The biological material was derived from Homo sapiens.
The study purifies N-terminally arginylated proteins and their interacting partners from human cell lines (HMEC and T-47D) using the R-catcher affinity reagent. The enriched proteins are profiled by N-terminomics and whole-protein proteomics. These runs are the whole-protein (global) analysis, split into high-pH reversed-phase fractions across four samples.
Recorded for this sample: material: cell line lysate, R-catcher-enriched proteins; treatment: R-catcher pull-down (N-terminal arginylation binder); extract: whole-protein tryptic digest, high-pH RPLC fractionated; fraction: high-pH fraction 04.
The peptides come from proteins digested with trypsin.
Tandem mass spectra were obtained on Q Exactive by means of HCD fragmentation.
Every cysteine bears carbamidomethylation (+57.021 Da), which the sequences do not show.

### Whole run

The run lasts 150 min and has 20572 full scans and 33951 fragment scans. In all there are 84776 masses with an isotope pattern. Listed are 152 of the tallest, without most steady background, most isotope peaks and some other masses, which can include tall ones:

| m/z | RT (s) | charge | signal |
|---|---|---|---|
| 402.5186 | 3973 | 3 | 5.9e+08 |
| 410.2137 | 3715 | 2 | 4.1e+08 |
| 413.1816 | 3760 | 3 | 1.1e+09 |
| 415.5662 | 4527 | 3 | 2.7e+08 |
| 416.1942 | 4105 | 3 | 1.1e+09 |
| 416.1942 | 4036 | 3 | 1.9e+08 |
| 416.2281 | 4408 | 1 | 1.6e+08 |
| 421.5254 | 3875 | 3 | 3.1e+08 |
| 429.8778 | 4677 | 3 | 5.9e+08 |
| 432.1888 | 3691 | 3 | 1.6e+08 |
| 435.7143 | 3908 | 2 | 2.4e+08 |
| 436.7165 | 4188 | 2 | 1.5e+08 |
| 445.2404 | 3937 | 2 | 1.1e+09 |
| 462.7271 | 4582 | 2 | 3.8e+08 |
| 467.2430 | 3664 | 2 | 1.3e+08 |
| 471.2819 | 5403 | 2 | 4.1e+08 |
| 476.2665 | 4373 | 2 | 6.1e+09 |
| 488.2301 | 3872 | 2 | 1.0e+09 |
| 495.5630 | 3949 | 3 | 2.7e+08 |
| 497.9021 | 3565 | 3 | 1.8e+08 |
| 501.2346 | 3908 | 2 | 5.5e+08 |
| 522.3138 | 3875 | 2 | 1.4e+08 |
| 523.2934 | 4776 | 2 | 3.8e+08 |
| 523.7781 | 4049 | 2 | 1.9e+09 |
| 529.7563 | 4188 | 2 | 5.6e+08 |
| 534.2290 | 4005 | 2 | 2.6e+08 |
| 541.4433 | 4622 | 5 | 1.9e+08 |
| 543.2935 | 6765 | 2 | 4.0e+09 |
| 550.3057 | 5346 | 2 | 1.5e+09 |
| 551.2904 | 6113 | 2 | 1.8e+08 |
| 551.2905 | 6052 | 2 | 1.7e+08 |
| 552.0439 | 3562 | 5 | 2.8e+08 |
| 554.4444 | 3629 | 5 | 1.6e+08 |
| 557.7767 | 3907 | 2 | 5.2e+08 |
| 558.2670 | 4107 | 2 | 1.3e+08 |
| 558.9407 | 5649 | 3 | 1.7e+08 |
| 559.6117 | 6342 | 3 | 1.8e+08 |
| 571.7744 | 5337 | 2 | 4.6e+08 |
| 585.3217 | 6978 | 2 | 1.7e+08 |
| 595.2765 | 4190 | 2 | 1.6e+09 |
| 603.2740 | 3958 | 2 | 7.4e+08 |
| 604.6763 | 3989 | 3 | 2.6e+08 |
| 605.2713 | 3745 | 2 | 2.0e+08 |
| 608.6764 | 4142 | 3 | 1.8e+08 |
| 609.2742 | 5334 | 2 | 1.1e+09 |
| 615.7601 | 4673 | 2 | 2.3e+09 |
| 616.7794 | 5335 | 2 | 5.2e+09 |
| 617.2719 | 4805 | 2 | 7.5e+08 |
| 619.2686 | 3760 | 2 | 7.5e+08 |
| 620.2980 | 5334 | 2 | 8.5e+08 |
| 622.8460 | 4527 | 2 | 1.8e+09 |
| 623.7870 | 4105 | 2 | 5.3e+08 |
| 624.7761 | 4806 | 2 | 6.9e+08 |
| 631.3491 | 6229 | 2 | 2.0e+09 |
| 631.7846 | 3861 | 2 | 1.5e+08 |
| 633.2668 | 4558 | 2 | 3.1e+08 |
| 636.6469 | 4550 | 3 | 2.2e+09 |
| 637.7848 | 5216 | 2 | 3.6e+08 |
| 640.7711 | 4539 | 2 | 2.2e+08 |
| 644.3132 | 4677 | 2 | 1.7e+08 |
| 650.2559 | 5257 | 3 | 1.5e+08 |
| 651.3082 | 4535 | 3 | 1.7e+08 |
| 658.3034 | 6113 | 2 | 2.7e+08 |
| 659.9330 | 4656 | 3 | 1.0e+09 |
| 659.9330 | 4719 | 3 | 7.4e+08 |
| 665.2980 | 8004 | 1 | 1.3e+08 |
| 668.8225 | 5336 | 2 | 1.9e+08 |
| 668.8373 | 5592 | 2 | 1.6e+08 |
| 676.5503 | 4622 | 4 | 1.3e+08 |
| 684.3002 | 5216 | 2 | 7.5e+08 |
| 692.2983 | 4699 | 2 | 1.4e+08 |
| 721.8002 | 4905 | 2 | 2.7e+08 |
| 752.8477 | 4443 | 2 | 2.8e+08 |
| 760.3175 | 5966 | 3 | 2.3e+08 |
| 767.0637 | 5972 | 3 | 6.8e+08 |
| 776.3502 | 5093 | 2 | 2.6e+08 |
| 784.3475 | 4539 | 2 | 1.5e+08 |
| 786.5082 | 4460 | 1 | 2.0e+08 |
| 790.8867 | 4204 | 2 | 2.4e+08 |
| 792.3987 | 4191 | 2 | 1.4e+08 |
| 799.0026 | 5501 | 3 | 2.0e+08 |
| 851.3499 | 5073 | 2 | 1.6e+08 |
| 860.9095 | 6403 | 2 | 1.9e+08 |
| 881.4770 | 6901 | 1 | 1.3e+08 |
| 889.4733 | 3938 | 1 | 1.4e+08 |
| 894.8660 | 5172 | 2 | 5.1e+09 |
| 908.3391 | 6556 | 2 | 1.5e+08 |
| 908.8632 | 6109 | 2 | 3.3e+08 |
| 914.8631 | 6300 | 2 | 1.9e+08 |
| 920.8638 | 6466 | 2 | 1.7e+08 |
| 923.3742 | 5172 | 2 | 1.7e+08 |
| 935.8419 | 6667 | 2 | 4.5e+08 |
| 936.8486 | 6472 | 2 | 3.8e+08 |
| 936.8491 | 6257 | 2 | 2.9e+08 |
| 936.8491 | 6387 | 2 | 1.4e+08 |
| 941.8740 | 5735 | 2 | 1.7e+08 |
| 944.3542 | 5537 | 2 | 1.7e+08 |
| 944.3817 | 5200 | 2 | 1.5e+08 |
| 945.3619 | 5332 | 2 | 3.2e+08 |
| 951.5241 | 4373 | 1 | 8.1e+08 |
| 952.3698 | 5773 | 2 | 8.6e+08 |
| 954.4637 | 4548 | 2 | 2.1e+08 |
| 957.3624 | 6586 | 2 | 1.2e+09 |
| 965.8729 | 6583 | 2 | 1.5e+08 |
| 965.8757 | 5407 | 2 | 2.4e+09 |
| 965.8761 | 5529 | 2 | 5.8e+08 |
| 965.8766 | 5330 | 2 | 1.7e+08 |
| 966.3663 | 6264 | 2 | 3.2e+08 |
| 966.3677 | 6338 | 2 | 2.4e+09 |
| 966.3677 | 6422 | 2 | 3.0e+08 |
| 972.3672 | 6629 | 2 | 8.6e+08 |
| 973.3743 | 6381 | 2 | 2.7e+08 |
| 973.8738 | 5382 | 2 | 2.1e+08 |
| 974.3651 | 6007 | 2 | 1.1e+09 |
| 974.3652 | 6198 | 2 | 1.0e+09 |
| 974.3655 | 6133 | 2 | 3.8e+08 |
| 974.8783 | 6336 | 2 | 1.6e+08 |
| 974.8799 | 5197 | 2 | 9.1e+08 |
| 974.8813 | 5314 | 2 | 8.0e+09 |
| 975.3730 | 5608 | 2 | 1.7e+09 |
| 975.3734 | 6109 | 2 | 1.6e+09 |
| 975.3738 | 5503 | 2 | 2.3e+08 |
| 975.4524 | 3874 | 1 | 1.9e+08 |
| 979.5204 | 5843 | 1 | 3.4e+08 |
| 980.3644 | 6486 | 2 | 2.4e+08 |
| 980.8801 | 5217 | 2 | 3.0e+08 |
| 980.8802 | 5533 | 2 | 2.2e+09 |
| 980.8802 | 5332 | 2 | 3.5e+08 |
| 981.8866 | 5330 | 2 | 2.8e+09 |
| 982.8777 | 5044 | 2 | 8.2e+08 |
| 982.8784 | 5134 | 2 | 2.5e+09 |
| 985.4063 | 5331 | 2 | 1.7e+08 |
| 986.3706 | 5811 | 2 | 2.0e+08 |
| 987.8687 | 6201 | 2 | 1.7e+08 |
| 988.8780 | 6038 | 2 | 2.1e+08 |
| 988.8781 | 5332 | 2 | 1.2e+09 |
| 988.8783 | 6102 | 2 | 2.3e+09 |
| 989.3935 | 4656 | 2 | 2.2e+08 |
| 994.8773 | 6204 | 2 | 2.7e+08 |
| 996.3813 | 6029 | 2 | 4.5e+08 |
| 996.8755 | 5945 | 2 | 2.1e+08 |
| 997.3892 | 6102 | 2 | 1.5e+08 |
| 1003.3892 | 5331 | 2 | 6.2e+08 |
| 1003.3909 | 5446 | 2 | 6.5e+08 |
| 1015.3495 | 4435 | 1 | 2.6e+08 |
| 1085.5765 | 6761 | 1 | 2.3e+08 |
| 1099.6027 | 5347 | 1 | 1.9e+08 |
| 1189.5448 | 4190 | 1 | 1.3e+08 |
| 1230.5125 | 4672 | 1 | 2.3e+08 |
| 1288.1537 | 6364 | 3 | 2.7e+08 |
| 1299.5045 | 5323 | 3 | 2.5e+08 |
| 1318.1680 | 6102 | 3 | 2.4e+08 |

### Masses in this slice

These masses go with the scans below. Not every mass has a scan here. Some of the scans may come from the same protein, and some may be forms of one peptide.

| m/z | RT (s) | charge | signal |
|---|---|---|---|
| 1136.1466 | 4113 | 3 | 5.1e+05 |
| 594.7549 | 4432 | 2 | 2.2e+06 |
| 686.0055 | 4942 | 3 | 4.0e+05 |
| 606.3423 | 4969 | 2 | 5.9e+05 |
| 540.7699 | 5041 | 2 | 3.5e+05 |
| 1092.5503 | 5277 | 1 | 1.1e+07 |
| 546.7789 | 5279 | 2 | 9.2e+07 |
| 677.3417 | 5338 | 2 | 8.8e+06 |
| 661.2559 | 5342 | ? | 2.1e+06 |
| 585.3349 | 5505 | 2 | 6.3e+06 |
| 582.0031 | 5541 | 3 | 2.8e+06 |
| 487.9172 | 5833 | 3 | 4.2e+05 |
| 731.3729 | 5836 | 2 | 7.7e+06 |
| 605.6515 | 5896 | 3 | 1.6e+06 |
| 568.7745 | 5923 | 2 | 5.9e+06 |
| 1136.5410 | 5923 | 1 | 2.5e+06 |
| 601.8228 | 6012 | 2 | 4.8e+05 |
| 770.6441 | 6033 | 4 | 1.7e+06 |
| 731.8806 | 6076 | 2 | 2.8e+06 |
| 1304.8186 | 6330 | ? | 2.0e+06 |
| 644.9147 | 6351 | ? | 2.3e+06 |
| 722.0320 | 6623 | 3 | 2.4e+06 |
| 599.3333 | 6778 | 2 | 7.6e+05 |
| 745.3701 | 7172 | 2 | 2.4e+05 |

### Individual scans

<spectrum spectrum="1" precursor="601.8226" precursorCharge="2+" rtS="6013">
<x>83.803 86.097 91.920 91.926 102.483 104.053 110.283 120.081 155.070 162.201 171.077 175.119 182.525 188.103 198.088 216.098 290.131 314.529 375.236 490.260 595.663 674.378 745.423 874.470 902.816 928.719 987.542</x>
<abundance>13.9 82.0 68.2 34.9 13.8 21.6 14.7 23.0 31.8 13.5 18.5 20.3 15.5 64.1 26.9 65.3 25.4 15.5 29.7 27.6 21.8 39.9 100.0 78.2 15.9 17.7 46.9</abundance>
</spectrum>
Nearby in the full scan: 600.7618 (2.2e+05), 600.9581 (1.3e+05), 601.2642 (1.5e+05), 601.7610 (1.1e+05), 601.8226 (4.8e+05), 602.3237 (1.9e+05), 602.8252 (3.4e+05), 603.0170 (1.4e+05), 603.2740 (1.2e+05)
Matched peaks:
86.097 → L/I immonium
175.119 → y1
188.103 → a2
198.088 → b2-H2O
216.098 → b2
375.236 → y3
490.260 → y4
674.378 → y6
745.423 → y7
874.470 → y8
987.542 → y9
Best hit: NTLEAALDSIR (99%)
From: Neuronal acetylcholine receptor subunit alpha-5 (CHRNA5, P30532)

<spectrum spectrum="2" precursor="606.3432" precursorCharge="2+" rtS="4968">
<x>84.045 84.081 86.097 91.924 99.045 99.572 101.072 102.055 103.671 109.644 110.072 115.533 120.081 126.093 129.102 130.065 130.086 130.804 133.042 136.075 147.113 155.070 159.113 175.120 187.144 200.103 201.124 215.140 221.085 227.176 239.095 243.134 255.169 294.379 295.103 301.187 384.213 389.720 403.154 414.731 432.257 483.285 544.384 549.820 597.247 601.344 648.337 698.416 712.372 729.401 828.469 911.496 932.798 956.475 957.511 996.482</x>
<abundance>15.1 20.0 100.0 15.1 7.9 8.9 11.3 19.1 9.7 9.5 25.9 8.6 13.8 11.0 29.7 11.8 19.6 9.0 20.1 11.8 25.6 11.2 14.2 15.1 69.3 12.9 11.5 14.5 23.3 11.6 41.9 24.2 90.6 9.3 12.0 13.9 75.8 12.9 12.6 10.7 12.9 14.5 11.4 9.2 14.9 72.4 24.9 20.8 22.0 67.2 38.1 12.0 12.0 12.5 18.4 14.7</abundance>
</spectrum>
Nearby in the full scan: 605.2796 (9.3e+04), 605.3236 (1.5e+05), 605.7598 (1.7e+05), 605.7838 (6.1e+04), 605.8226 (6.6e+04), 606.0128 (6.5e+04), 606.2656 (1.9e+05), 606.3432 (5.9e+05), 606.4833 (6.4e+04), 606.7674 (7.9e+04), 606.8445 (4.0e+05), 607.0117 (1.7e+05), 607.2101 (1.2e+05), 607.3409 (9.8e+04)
Matched peaks:
84.045 → E-H2O immonium
84.081 → K-NH3 immonium
86.097 → L/I immonium
101.072 → Q immonium
102.055 → E immonium
129.102 → y1-H2O
130.086 → y1-NH3
147.113 → y1
215.140 → int. LE-CO
227.176 → a2
243.134 → int. LE
255.169 → b2
301.187 → y3
384.213 → b3
483.285 → b4
601.344 → y6
712.372 → y7-NH3
729.401 → y7
828.469 → y8
911.496 → b8
957.511 → y9
Best hit: [Formyl]-LLEVQGSRPGK (85%)
From: Serine/threonine-protein phosphatase PP1-alpha catalytic subunit (PPP1CA, P62136)

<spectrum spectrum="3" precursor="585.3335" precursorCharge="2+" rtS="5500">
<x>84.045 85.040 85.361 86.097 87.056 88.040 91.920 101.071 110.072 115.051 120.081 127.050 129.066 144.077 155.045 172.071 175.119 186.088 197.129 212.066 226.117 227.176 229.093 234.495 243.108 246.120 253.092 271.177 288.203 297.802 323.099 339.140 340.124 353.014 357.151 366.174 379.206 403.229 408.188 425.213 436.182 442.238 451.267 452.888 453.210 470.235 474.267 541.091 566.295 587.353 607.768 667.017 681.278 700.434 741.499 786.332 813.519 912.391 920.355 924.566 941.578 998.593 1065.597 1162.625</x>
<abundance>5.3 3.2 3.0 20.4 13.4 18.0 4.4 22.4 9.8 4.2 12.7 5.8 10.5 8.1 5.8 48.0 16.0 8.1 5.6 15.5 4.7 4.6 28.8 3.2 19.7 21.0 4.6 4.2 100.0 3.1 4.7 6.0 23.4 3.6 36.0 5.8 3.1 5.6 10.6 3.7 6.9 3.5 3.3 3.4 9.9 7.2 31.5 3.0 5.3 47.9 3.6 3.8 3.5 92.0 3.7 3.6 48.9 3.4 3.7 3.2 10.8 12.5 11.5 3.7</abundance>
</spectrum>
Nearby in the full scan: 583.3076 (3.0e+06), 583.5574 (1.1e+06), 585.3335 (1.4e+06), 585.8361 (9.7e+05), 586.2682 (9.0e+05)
Matched peaks:
84.045 → Q-NH3 immonium
86.097 → L/I immonium
87.056 → a1
88.040 → D immonium
101.071 → Q immonium
115.051 → int. GG
144.077 → a2
155.045 → b2-NH3
172.071 → b2
175.119 → y1
186.088 → int. GQ
212.066 → b3-NH3
227.176 → int. IL
229.093 → b3
243.108 → int. GGQ
271.177 → y2-NH3
288.203 → y2
339.140 → b4-H2O
340.124 → b4-NH3
357.151 → b4
403.229 → y3
442.238 → a5
453.210 → b5-NH3
470.235 → b5
474.267 → y4
566.295 → b6-NH3
587.353 → y5
700.434 → y6
813.519 → y7
941.578 → y8
998.593 → y9
Best hit: NGGQILIADLR (99%)
From: Protein SEC13 homolog (SEC13, P55735)

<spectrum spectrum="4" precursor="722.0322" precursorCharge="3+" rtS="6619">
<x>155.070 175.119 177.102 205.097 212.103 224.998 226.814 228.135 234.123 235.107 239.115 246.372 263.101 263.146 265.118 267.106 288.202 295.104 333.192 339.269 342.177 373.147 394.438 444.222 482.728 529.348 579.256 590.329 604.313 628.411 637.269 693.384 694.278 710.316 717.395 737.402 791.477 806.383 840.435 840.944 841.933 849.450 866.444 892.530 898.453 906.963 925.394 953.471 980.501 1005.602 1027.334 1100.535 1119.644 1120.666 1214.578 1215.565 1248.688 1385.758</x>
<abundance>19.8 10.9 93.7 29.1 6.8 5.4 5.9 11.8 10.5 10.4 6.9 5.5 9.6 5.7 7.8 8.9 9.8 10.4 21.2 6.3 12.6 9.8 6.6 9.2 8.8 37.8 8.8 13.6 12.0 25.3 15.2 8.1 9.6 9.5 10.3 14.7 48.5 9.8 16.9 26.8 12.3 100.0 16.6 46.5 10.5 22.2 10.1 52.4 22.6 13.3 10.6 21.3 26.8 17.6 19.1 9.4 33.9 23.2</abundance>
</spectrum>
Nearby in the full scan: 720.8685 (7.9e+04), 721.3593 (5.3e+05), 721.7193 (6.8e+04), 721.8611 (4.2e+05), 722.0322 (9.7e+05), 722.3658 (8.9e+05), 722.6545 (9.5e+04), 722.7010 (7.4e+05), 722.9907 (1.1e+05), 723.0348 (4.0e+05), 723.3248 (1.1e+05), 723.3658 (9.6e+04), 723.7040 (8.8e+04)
Matched peaks:
175.119 → y1
177.102 → a2
205.097 → b2
212.103 → int. PN
235.107 → int. FD-CO
239.115 → int. TH
263.101 → int. FD
265.118 → int. TY
267.106 → int. HE
288.202 → y2
529.348 → y4
628.411 → y5
693.384 → y11 2+
791.477 → y6
840.435 → y14-H2O 2+
840.944 → y14-NH3 2+
849.450 → y14 2+
892.530 → y7
898.453 → y15-NH3 2+
906.963 → y15 2+
980.501 → y16 2+
1005.602 → y8
1119.644 → y9
1248.688 → y10
1385.758 → y11
Best hit: GFFDPNTHENLTYVQLLR (99%)
From: Epiplakin (EPPK1, P58107)
Probably mixed in: AGVNFSEFTGVWK [z=2] - b3 228.135, y2 333.192, b4 342.177, y5 590.329, y6 737.402, y7 866.444, y8 953.471, y9 1100.535, y10 1214.578

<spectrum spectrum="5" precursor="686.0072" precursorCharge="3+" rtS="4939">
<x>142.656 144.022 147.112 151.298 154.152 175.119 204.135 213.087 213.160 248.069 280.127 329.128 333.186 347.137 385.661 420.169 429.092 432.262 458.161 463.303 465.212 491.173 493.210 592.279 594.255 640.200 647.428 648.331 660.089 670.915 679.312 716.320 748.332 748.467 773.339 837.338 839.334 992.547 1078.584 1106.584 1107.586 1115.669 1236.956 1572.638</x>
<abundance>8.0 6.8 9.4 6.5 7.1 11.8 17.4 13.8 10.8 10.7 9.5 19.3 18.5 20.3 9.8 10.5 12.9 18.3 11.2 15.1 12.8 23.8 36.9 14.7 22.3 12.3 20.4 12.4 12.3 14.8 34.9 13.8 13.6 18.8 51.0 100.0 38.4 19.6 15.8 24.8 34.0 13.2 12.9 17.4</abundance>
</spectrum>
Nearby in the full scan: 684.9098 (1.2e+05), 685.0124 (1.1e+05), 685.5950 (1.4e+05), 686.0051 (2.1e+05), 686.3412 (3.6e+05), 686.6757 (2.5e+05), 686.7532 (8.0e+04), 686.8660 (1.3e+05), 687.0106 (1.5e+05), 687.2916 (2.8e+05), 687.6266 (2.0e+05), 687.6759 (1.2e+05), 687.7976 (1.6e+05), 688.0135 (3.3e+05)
Matched peaks:
147.112 → y1
213.160 → b2
463.303 → b4
465.212 → y4
594.255 → y5
647.428 → b6
716.320 → y7-CH4SO
748.467 → b7
773.339 → y8-CH4SO
837.338 → y8
992.547 → b9
1078.584 → a10
1106.584 → b10
1107.586 → b10 iso1
Best hit: VLLHIATEDNIGGEEGNM[Oxidation]K (99%)
From: Antizyme inhibitor 1 (AZIN1, O14977)

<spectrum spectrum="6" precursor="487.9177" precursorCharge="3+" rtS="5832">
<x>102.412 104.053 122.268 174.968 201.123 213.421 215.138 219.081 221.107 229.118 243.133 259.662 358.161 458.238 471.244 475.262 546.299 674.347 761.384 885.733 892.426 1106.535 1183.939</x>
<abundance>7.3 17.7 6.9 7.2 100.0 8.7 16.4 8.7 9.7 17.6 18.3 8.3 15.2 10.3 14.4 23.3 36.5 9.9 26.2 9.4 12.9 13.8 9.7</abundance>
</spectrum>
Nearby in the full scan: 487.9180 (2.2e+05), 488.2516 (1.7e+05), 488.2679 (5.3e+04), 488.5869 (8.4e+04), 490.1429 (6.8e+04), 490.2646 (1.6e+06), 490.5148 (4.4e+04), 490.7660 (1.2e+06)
Matched peaks:
104.053 → M immonium
201.123 → a2
215.138 → int. IE-CO
219.081 → int. MS
229.118 → b2
243.133 → int. IE
358.161 → b3
458.238 → y4-NH3
471.244 → b4
475.262 → y4
546.299 → y5
761.384 → y7
892.426 → y8
Best hit: DIELVMSQANVSR (99%)
From: Nascent polypeptide-associated complex subunit alpha (NACA, Q13765)

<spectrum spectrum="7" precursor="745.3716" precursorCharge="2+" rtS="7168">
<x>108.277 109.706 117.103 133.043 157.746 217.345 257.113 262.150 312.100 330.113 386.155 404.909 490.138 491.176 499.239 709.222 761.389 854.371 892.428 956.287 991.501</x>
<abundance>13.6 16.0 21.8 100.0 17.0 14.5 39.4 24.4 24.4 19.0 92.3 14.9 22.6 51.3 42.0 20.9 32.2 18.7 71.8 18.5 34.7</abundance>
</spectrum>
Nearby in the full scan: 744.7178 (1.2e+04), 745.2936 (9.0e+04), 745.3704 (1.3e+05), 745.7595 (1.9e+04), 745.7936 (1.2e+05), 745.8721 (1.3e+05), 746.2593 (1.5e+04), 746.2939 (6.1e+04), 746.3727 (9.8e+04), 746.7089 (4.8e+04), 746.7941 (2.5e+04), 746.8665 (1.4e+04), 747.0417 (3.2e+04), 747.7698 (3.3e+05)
Compared with scan 6, this peptide measures about 28.00 Da heavier. Shared peaks include that scan's y7 and y8. Moved by the same mass: that scan's b2 to 257.113, b3 to 386.155, b4 to 499.239.
Matched peaks:
257.113 → b2
262.150 → y2
386.155 → b3
499.239 → b4
761.389 → y7
892.428 → y8
991.501 → y9
Best hit: [Formyl]-DIELVMSQANVSR (85%)
From: Nascent polypeptide-associated complex subunit alpha (NACA, Q13765)

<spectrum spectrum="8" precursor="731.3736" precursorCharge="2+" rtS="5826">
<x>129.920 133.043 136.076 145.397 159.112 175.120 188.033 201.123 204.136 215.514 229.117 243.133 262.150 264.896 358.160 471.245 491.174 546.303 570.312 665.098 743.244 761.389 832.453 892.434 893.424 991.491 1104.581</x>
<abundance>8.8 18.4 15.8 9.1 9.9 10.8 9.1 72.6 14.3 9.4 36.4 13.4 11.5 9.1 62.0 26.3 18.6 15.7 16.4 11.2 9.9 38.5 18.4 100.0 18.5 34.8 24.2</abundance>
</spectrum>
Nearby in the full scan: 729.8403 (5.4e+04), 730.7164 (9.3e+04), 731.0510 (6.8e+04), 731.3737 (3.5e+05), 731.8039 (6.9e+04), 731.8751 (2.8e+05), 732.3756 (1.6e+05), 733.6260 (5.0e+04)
The same neutral mass as scan 6, in a different charge state and at about the same time. Shared peaks include scan 6's b2, b3, b4, y5, y7 and y8.
Matched peaks:
175.120 → y1
201.123 → a2
229.117 → b2
243.133 → int. IE
262.150 → y2
358.160 → b3
471.245 → b4
546.303 → y5
570.312 → b5
761.389 → y7
892.434 → y8
991.491 → y9
1104.581 → y10
Best hit: DIELVMSQANVSR (99%)
From: Nascent polypeptide-associated complex subunit alpha (NACA, Q13765)

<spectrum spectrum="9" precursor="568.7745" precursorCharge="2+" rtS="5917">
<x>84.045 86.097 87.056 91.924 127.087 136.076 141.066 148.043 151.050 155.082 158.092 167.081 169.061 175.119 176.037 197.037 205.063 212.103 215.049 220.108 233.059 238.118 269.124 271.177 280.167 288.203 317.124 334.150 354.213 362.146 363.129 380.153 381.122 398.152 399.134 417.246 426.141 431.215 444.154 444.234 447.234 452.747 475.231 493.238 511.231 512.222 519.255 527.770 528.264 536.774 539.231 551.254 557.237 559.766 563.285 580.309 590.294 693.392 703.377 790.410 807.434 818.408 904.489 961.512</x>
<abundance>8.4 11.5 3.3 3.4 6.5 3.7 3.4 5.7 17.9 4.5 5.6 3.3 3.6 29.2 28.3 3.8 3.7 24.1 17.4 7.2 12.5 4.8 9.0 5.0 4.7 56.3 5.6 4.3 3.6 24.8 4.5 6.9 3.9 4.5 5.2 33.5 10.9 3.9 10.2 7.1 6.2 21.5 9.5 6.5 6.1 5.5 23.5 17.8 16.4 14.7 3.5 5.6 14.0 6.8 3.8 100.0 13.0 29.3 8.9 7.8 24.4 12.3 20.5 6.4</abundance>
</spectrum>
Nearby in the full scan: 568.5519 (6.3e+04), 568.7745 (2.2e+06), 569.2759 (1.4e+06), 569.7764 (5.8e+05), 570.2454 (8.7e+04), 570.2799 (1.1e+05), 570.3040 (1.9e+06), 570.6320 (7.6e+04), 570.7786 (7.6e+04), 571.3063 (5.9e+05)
Matched peaks:
84.045 → E-H2O immonium
86.097 → L/I immonium
87.056 → N immonium
127.087 → int. GP-CO
136.076 → Y immonium
148.043 → a1
155.082 → int. GP
158.092 → y1-NH3
169.061 → b2-CH4SO
175.119 → y1
176.037 → b1
205.063 → a2
212.103 → int. PN
215.049 → b2-H2O
233.059 → b2
269.124 → int. GPN
271.177 → y2-NH3
288.203 → y2
380.153 → b4-CH4SO
417.246 → y3
426.141 → b4-H2O
444.154 → b4
444.234 → y7-NH3 2+
452.747 → y7 2+
493.238 → b5-CH4SO
536.774 → parent-CH4SO 2+
539.231 → b5-H2O
557.237 → b5
559.766 → parent-H2O 2+
563.285 → y4-NH3
580.309 → y4
693.392 → y5
790.410 → y6-NH3
807.434 → y6
904.489 → y7
961.512 → y8
Best hit: [Formyl]-M[Oxidation]GPNIYELR (90%)
From: Protein NipSnap homolog 1 (NIPSNAP1, Q9BPW8)

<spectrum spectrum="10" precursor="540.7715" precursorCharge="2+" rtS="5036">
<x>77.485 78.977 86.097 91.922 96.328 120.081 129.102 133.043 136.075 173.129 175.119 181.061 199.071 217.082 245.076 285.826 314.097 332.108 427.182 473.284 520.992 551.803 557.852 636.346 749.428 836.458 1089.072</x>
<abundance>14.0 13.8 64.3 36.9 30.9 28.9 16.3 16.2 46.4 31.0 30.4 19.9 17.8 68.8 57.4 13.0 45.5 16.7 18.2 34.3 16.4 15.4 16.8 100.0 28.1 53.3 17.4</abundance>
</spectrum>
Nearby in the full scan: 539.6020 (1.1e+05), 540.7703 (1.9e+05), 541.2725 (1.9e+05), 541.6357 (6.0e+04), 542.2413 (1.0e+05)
Matched peaks:
86.097 → L/I immonium
136.075 → Y immonium
175.119 → y1
217.082 → a2
245.076 → b2
314.097 → b3-H2O
332.108 → b3
427.182 → b4-H2O
473.284 → y4
636.346 → y5
749.428 → y6
836.458 → y7
Best hit: DESLYQGLR (99%)
From: Rap guanine nucleotide exchange factor-like 1 (RAPGEFL1, Q9UHV5)

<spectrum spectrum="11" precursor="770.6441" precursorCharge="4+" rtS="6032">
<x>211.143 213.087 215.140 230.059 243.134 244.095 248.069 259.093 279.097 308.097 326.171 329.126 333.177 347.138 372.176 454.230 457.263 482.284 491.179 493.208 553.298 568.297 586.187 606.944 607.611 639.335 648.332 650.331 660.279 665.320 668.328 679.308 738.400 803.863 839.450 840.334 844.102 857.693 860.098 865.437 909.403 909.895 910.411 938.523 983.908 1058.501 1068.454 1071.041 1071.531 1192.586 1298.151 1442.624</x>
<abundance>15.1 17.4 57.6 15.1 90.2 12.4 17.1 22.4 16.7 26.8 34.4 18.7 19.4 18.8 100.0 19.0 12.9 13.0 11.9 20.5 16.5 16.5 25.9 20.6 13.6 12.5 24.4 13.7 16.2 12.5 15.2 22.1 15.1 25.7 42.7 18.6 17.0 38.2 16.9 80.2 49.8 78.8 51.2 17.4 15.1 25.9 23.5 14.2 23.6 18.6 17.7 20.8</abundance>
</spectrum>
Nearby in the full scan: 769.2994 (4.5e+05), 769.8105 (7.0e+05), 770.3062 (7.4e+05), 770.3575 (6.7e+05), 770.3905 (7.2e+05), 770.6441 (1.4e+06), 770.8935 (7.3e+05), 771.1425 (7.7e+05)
Matched peaks:
215.140 → a2
243.134 → b2
326.171 → int. PLD
372.176 → b3
454.230 → int. PLDQ
553.298 → int. PLDQV
568.297 → y4
639.335 → y5
668.328 → int. PLDQVD
738.400 → y6
839.450 → y7
865.437 → y22 3+
938.523 → y8
1192.586 → y20 2+
Best hit: IEEIPLDQVDIDKENEM[Oxidation]LVTVAHFHK picked at isotope +1 (90%)
From: Ubiquitin carboxyl-terminal hydrolase 7 (USP7, Q93009)

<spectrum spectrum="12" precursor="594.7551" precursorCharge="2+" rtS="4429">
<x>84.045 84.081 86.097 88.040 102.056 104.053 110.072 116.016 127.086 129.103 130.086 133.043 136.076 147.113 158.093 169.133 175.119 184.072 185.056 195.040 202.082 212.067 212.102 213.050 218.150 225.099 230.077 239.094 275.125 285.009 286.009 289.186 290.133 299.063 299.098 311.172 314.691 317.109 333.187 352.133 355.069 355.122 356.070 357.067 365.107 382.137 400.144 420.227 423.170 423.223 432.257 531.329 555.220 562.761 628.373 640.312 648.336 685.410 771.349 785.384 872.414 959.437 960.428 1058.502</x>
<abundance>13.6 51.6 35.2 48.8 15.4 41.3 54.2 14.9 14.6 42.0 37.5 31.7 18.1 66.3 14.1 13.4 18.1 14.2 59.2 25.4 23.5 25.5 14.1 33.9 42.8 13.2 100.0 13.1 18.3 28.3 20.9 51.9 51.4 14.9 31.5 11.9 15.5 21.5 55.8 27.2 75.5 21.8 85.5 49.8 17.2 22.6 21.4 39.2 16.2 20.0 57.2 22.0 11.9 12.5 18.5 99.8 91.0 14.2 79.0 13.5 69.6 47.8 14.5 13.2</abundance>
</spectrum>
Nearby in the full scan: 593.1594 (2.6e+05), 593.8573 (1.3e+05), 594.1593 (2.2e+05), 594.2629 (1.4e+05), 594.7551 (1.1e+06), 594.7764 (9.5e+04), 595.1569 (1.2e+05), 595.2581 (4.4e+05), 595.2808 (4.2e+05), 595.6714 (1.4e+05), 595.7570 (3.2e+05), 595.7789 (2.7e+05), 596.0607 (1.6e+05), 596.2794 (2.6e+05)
Matched peaks:
84.081 → K-NH3 immonium
88.040 → a1
104.053 → M immonium
129.103 → y1-H2O
130.086 → y1-NH3
136.076 → Y immonium
147.113 → y1
202.082 → a2
212.067 → b2-H2O
213.050 → b2-NH3
218.150 → y2
230.077 → b2
289.186 → y3
299.098 → b3-H2O
317.109 → b3
352.133 → int. MGY
400.144 → b4-H2O
420.227 → y4
423.170 → int. GYMA
640.312 → y6
771.349 → y7
959.437 → y9
Best hit: DNSTMGYMAAK (99%)
From: Heat shock protein HSP 90-alpha (HSP90AA1, P07900)

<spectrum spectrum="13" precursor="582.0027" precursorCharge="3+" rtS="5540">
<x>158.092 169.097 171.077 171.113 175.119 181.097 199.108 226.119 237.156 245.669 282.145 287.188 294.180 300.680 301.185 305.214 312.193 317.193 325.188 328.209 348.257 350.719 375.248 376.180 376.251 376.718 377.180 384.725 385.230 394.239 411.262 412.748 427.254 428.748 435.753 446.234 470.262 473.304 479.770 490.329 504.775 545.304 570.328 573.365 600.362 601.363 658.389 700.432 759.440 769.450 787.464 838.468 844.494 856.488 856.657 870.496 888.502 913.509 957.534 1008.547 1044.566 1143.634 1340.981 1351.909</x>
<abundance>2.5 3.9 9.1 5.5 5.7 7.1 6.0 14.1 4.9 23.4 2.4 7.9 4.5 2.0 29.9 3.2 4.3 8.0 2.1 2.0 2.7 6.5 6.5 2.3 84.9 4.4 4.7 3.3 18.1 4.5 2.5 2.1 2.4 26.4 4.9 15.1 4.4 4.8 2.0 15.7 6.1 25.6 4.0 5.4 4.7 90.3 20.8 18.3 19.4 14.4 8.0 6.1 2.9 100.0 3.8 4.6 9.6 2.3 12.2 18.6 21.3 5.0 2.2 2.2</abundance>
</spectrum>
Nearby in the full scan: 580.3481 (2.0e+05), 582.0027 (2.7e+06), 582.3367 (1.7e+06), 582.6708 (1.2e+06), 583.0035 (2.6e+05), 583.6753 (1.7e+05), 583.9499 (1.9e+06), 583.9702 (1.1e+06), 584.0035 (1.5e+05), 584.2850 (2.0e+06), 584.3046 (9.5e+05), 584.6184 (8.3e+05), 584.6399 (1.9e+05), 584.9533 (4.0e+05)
Matched peaks: no assignments
Best hit: not identified

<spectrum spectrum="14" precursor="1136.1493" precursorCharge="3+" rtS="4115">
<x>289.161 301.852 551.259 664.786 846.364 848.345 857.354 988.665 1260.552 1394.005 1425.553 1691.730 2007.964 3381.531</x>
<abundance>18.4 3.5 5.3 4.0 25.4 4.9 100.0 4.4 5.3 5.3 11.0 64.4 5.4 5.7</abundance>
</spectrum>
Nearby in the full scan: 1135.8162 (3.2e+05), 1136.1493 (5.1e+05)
Matched peaks: no assignments
Best hit: no reliable match

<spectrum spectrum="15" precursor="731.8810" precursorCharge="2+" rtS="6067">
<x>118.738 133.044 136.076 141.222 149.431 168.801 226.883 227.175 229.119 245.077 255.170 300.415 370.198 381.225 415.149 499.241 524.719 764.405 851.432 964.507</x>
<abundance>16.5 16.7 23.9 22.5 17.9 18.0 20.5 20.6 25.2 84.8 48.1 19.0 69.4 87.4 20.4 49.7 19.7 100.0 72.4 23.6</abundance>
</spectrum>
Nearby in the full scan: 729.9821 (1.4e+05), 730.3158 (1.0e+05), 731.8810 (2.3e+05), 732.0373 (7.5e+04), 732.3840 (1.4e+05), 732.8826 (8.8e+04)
Matched peaks:
227.175 → a2
229.119 → int. LD
245.077 → int. DE
255.170 → b2
370.198 → b3
381.225 → y3
499.241 → b4
764.405 → y7
851.432 → y8
Best hit: [Formyl]-LLDELSPNTAPHK (90%)
From: Ferrochelatase, mitochondrial (FECH, P22830)

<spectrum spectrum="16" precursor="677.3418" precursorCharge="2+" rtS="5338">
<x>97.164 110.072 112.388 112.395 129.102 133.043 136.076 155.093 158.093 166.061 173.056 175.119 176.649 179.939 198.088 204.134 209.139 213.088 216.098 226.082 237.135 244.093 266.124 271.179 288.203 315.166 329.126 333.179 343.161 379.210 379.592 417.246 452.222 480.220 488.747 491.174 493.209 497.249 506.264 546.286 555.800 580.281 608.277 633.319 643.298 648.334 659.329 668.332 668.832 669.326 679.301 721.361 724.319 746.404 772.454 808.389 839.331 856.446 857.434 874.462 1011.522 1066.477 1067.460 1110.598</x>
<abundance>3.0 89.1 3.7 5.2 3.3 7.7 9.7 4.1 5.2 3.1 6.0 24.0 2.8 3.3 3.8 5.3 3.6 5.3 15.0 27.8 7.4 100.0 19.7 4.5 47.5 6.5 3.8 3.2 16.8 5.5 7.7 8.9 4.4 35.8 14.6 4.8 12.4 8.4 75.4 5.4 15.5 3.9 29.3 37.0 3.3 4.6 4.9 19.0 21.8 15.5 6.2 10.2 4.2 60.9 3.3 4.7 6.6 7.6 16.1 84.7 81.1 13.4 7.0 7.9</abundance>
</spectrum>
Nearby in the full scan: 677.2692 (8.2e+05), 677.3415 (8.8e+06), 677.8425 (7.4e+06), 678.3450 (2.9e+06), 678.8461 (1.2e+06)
Matched peaks:
110.072 → H immonium
158.093 → y1-NH3
173.056 → b2
175.119 → y1
209.139 → int. VH-CO
216.098 → a3
226.082 → b3-H2O
237.135 → int. VH
244.093 → b3
266.124 → int. HQ
271.179 → y2-NH3
288.203 → y2
315.166 → a4
343.161 → b4
379.210 → int. HQL
417.246 → y3
452.222 → a5
480.220 → b5
506.264 → y8 2+
546.286 → y4
555.800 → y9 2+
580.281 → a6
608.277 → b6
633.319 → y5
668.332 → parent-H2O 2+
668.832 → parent-NH3 2+
721.361 → b7
746.404 → y6
808.389 → b8
856.446 → y7-H2O
857.434 → y7-NH3
874.462 → y7
1011.522 → y8
1066.477 → b10
1110.598 → y9
Best hit: [Formyl]-GSAVHQLSEELR (85%)
From: Epiplakin (EPPK1, P58107)

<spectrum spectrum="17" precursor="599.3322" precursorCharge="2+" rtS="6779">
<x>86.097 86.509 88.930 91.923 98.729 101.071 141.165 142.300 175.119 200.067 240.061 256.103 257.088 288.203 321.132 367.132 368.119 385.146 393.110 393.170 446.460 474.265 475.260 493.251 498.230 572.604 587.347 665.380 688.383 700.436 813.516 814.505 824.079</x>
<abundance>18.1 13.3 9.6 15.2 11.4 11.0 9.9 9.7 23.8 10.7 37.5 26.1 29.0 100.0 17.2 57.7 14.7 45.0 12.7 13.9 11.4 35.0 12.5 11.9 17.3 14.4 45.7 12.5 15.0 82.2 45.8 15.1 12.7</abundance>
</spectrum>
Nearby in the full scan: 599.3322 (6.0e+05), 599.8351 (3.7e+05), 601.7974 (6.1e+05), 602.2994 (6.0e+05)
Compared with scan 3, this peptide measures about 28.00 Da heavier. Recurring here: scan 3's y1, y2, y4, y5, y6 and y7. Moved by the same mass: that scan's b2 to 200.067, b3 to 257.088, b4 to 385.146, b5 to 498.230.
Matched peaks:
86.097 → L/I immonium
101.071 → Q immonium
175.119 → y1
200.067 → b2
240.061 → b3-NH3
257.088 → b3
288.203 → y2
367.132 → b4-H2O
368.119 → b4-NH3
385.146 → b4
474.265 → y4
498.230 → b5
587.347 → y5
700.436 → y6
813.516 → y7
Best hit: [Formyl]-NGGQILIADLR (80%)
From: Protein SEC13 homolog (SEC13, P55735), if the peptide is right

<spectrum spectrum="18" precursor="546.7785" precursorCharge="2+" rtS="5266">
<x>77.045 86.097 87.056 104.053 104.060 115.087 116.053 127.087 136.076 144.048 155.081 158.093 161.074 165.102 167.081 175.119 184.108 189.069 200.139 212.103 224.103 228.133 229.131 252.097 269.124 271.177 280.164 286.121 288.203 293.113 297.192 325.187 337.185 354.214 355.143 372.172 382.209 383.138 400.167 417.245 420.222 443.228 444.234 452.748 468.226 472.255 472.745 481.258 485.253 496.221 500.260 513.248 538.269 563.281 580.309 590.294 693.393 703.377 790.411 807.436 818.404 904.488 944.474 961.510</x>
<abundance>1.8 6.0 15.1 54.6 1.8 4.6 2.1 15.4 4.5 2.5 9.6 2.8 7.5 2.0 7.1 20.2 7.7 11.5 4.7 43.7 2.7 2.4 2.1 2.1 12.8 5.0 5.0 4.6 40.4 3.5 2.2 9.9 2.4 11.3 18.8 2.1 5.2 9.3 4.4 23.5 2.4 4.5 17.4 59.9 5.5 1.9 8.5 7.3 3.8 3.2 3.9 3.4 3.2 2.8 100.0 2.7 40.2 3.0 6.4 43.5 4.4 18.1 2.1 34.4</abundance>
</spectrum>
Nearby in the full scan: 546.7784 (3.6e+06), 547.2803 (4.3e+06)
Relative to scan 9, this peptide measures about 43.99 Da lighter. The peaks in common include that scan's y2, y3, y4, y5, y6, y7, y7 2+ and y8. Shifted by that mass: scan 9's b2 to 189.069, b4 to 400.167, b5 to 513.248.
Matched peaks:
86.097 → L/I immonium
87.056 → N immonium
104.053 → M immonium
127.087 → int. GP-CO
136.076 → Y immonium
155.081 → int. GP
158.093 → y1-NH3
161.074 → a2
175.119 → y1
184.108 → int. PN-CO
189.069 → b2
200.139 → int. NI-CO
212.103 → int. PN
228.133 → int. NI
269.124 → int. GPN
271.177 → y2-NH3
286.121 → b3
288.203 → y2
293.113 → int. YE
325.187 → int. PNI
372.172 → a4
382.209 → int. GPNI
383.138 → b4-NH3
400.167 → b4
417.245 → y3
444.234 → y7-NH3 2+
452.748 → y7 2+
472.255 → y8-H2O 2+
472.745 → y8-NH3 2+
481.258 → y8 2+
485.253 → a5
496.221 → b5-NH3
513.248 → b5
538.269 → parent-NH3 2+
563.281 → y4-NH3
580.309 → y4
693.393 → y5
790.411 → y6-NH3
807.436 → y6
904.488 → y7
944.474 → y8-NH3
961.510 → y8
Best hit: MGPNIYELR (99%)
From: Protein NipSnap homolog 1 (NIPSNAP1, Q9BPW8)

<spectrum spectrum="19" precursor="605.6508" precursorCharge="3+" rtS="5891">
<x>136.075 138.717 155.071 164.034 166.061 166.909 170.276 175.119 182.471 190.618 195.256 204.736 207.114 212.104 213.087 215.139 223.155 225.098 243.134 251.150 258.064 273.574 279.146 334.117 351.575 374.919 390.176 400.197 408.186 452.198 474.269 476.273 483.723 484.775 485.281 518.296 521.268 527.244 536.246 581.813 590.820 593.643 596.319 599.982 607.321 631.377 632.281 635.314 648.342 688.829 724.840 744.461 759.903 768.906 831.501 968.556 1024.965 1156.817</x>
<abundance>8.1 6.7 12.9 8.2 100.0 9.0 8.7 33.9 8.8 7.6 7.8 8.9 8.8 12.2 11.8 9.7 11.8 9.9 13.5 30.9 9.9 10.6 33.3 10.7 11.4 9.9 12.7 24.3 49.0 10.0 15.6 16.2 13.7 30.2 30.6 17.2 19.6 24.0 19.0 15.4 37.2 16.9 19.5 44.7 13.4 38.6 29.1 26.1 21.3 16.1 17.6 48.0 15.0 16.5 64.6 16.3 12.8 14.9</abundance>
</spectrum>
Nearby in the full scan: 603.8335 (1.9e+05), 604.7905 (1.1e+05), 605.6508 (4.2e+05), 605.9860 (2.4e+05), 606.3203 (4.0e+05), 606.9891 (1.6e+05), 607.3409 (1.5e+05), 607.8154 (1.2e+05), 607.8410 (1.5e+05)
Matched peaks:
166.061 → b1
175.119 → y1
212.104 → int. NP
213.087 → int. PD
215.139 → int. TL
225.098 → int. HS
243.134 → int. LE
251.150 → a2
279.146 → b2
390.176 → b3-H2O
408.186 → b3
476.273 → y8-NH3 2+
483.723 → b8-H2O 2+
484.775 → y8 2+
485.281 → y8 2+ iso1
518.296 → y4
521.268 → b4
527.244 → b9-H2O 2+
536.246 → b9 2+
581.813 → y10-H2O 2+
590.820 → y10 2+
599.982 → parent-NH3 3+
607.321 → a5
631.377 → y5
635.314 → b5
744.461 → y6
759.903 → y13-H2O 2+
768.906 → y13 2+
831.501 → y7
968.556 → y8
Best hit: [Formyl]-HLEINPDHSIIETLR (85%)
From: Heat shock protein HSP 90-alpha (HSP90AA1, P07900)

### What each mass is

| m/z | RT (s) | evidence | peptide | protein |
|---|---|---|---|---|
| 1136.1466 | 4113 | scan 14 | unlabelled | - |
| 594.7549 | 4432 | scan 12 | DNSTMGYMAAK | HSP90AA1 |
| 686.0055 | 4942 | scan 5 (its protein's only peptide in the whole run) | VLLHIATEDNIGGEEGNM[Oxidation]K | AZIN1 (rests on one peptide) |
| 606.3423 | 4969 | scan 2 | [Formyl]-LLEVQGSRPGK | PPP1CA |
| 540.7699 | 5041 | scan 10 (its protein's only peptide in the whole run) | DESLYQGLR | RAPGEFL1 (rests on one peptide) |
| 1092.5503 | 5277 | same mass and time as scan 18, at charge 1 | MGPNIYELR | NIPSNAP1 |
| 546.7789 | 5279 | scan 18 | MGPNIYELR | NIPSNAP1 |
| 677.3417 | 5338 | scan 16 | [Formyl]-GSAVHQLSEELR | EPPK1 |
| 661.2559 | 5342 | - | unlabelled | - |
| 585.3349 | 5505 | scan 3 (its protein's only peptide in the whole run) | NGGQILIADLR | SEC13 (rests on one peptide) |
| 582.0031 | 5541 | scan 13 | unlabelled | - |
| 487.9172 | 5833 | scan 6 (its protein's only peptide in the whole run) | DIELVMSQANVSR | NACA (rests on one peptide) |
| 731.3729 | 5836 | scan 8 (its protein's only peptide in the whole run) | DIELVMSQANVSR | NACA (rests on one peptide) |
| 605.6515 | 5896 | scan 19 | [Formyl]-HLEINPDHSIIETLR | HSP90AA1 |
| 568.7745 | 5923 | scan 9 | [Formyl]-M[Oxidation]GPNIYELR | NIPSNAP1 |
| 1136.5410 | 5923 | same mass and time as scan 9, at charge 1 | [Formyl]-M[Oxidation]GPNIYELR | NIPSNAP1 |
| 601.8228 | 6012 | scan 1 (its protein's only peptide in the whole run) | NTLEAALDSIR | CHRNA5 (rests on one peptide) |
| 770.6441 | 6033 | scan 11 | IEEIPLDQVDIDKENEM[Oxidation]LVTVAHFHK picked at isotope +1 | USP7 |
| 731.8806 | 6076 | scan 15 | [Formyl]-LLDELSPNTAPHK | FECH |
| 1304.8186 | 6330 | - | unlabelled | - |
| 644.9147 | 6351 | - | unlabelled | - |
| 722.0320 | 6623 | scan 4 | GFFDPNTHENLTYVQLLR | EPPK1 |
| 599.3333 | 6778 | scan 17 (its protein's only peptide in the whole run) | [Formyl]-NGGQILIADLR (uncertain) | SEC13, if the peptide is right (rests on one peptide) |
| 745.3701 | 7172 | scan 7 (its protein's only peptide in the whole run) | [Formyl]-DIELVMSQANVSR | NACA (rests on one peptide) |

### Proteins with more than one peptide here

- Scans 4 and 16: 2 peptides of Epiplakin (EPPK1, P58107). These scans cover residues 2385-2402 and 2421-2432 of its 5088 residues.
- Scans 12 and 19: 2 peptides of Heat shock protein HSP 90-alpha (HSP90AA1, P07900). These scans cover residues 621-631 and 633-647 of its 732 residues.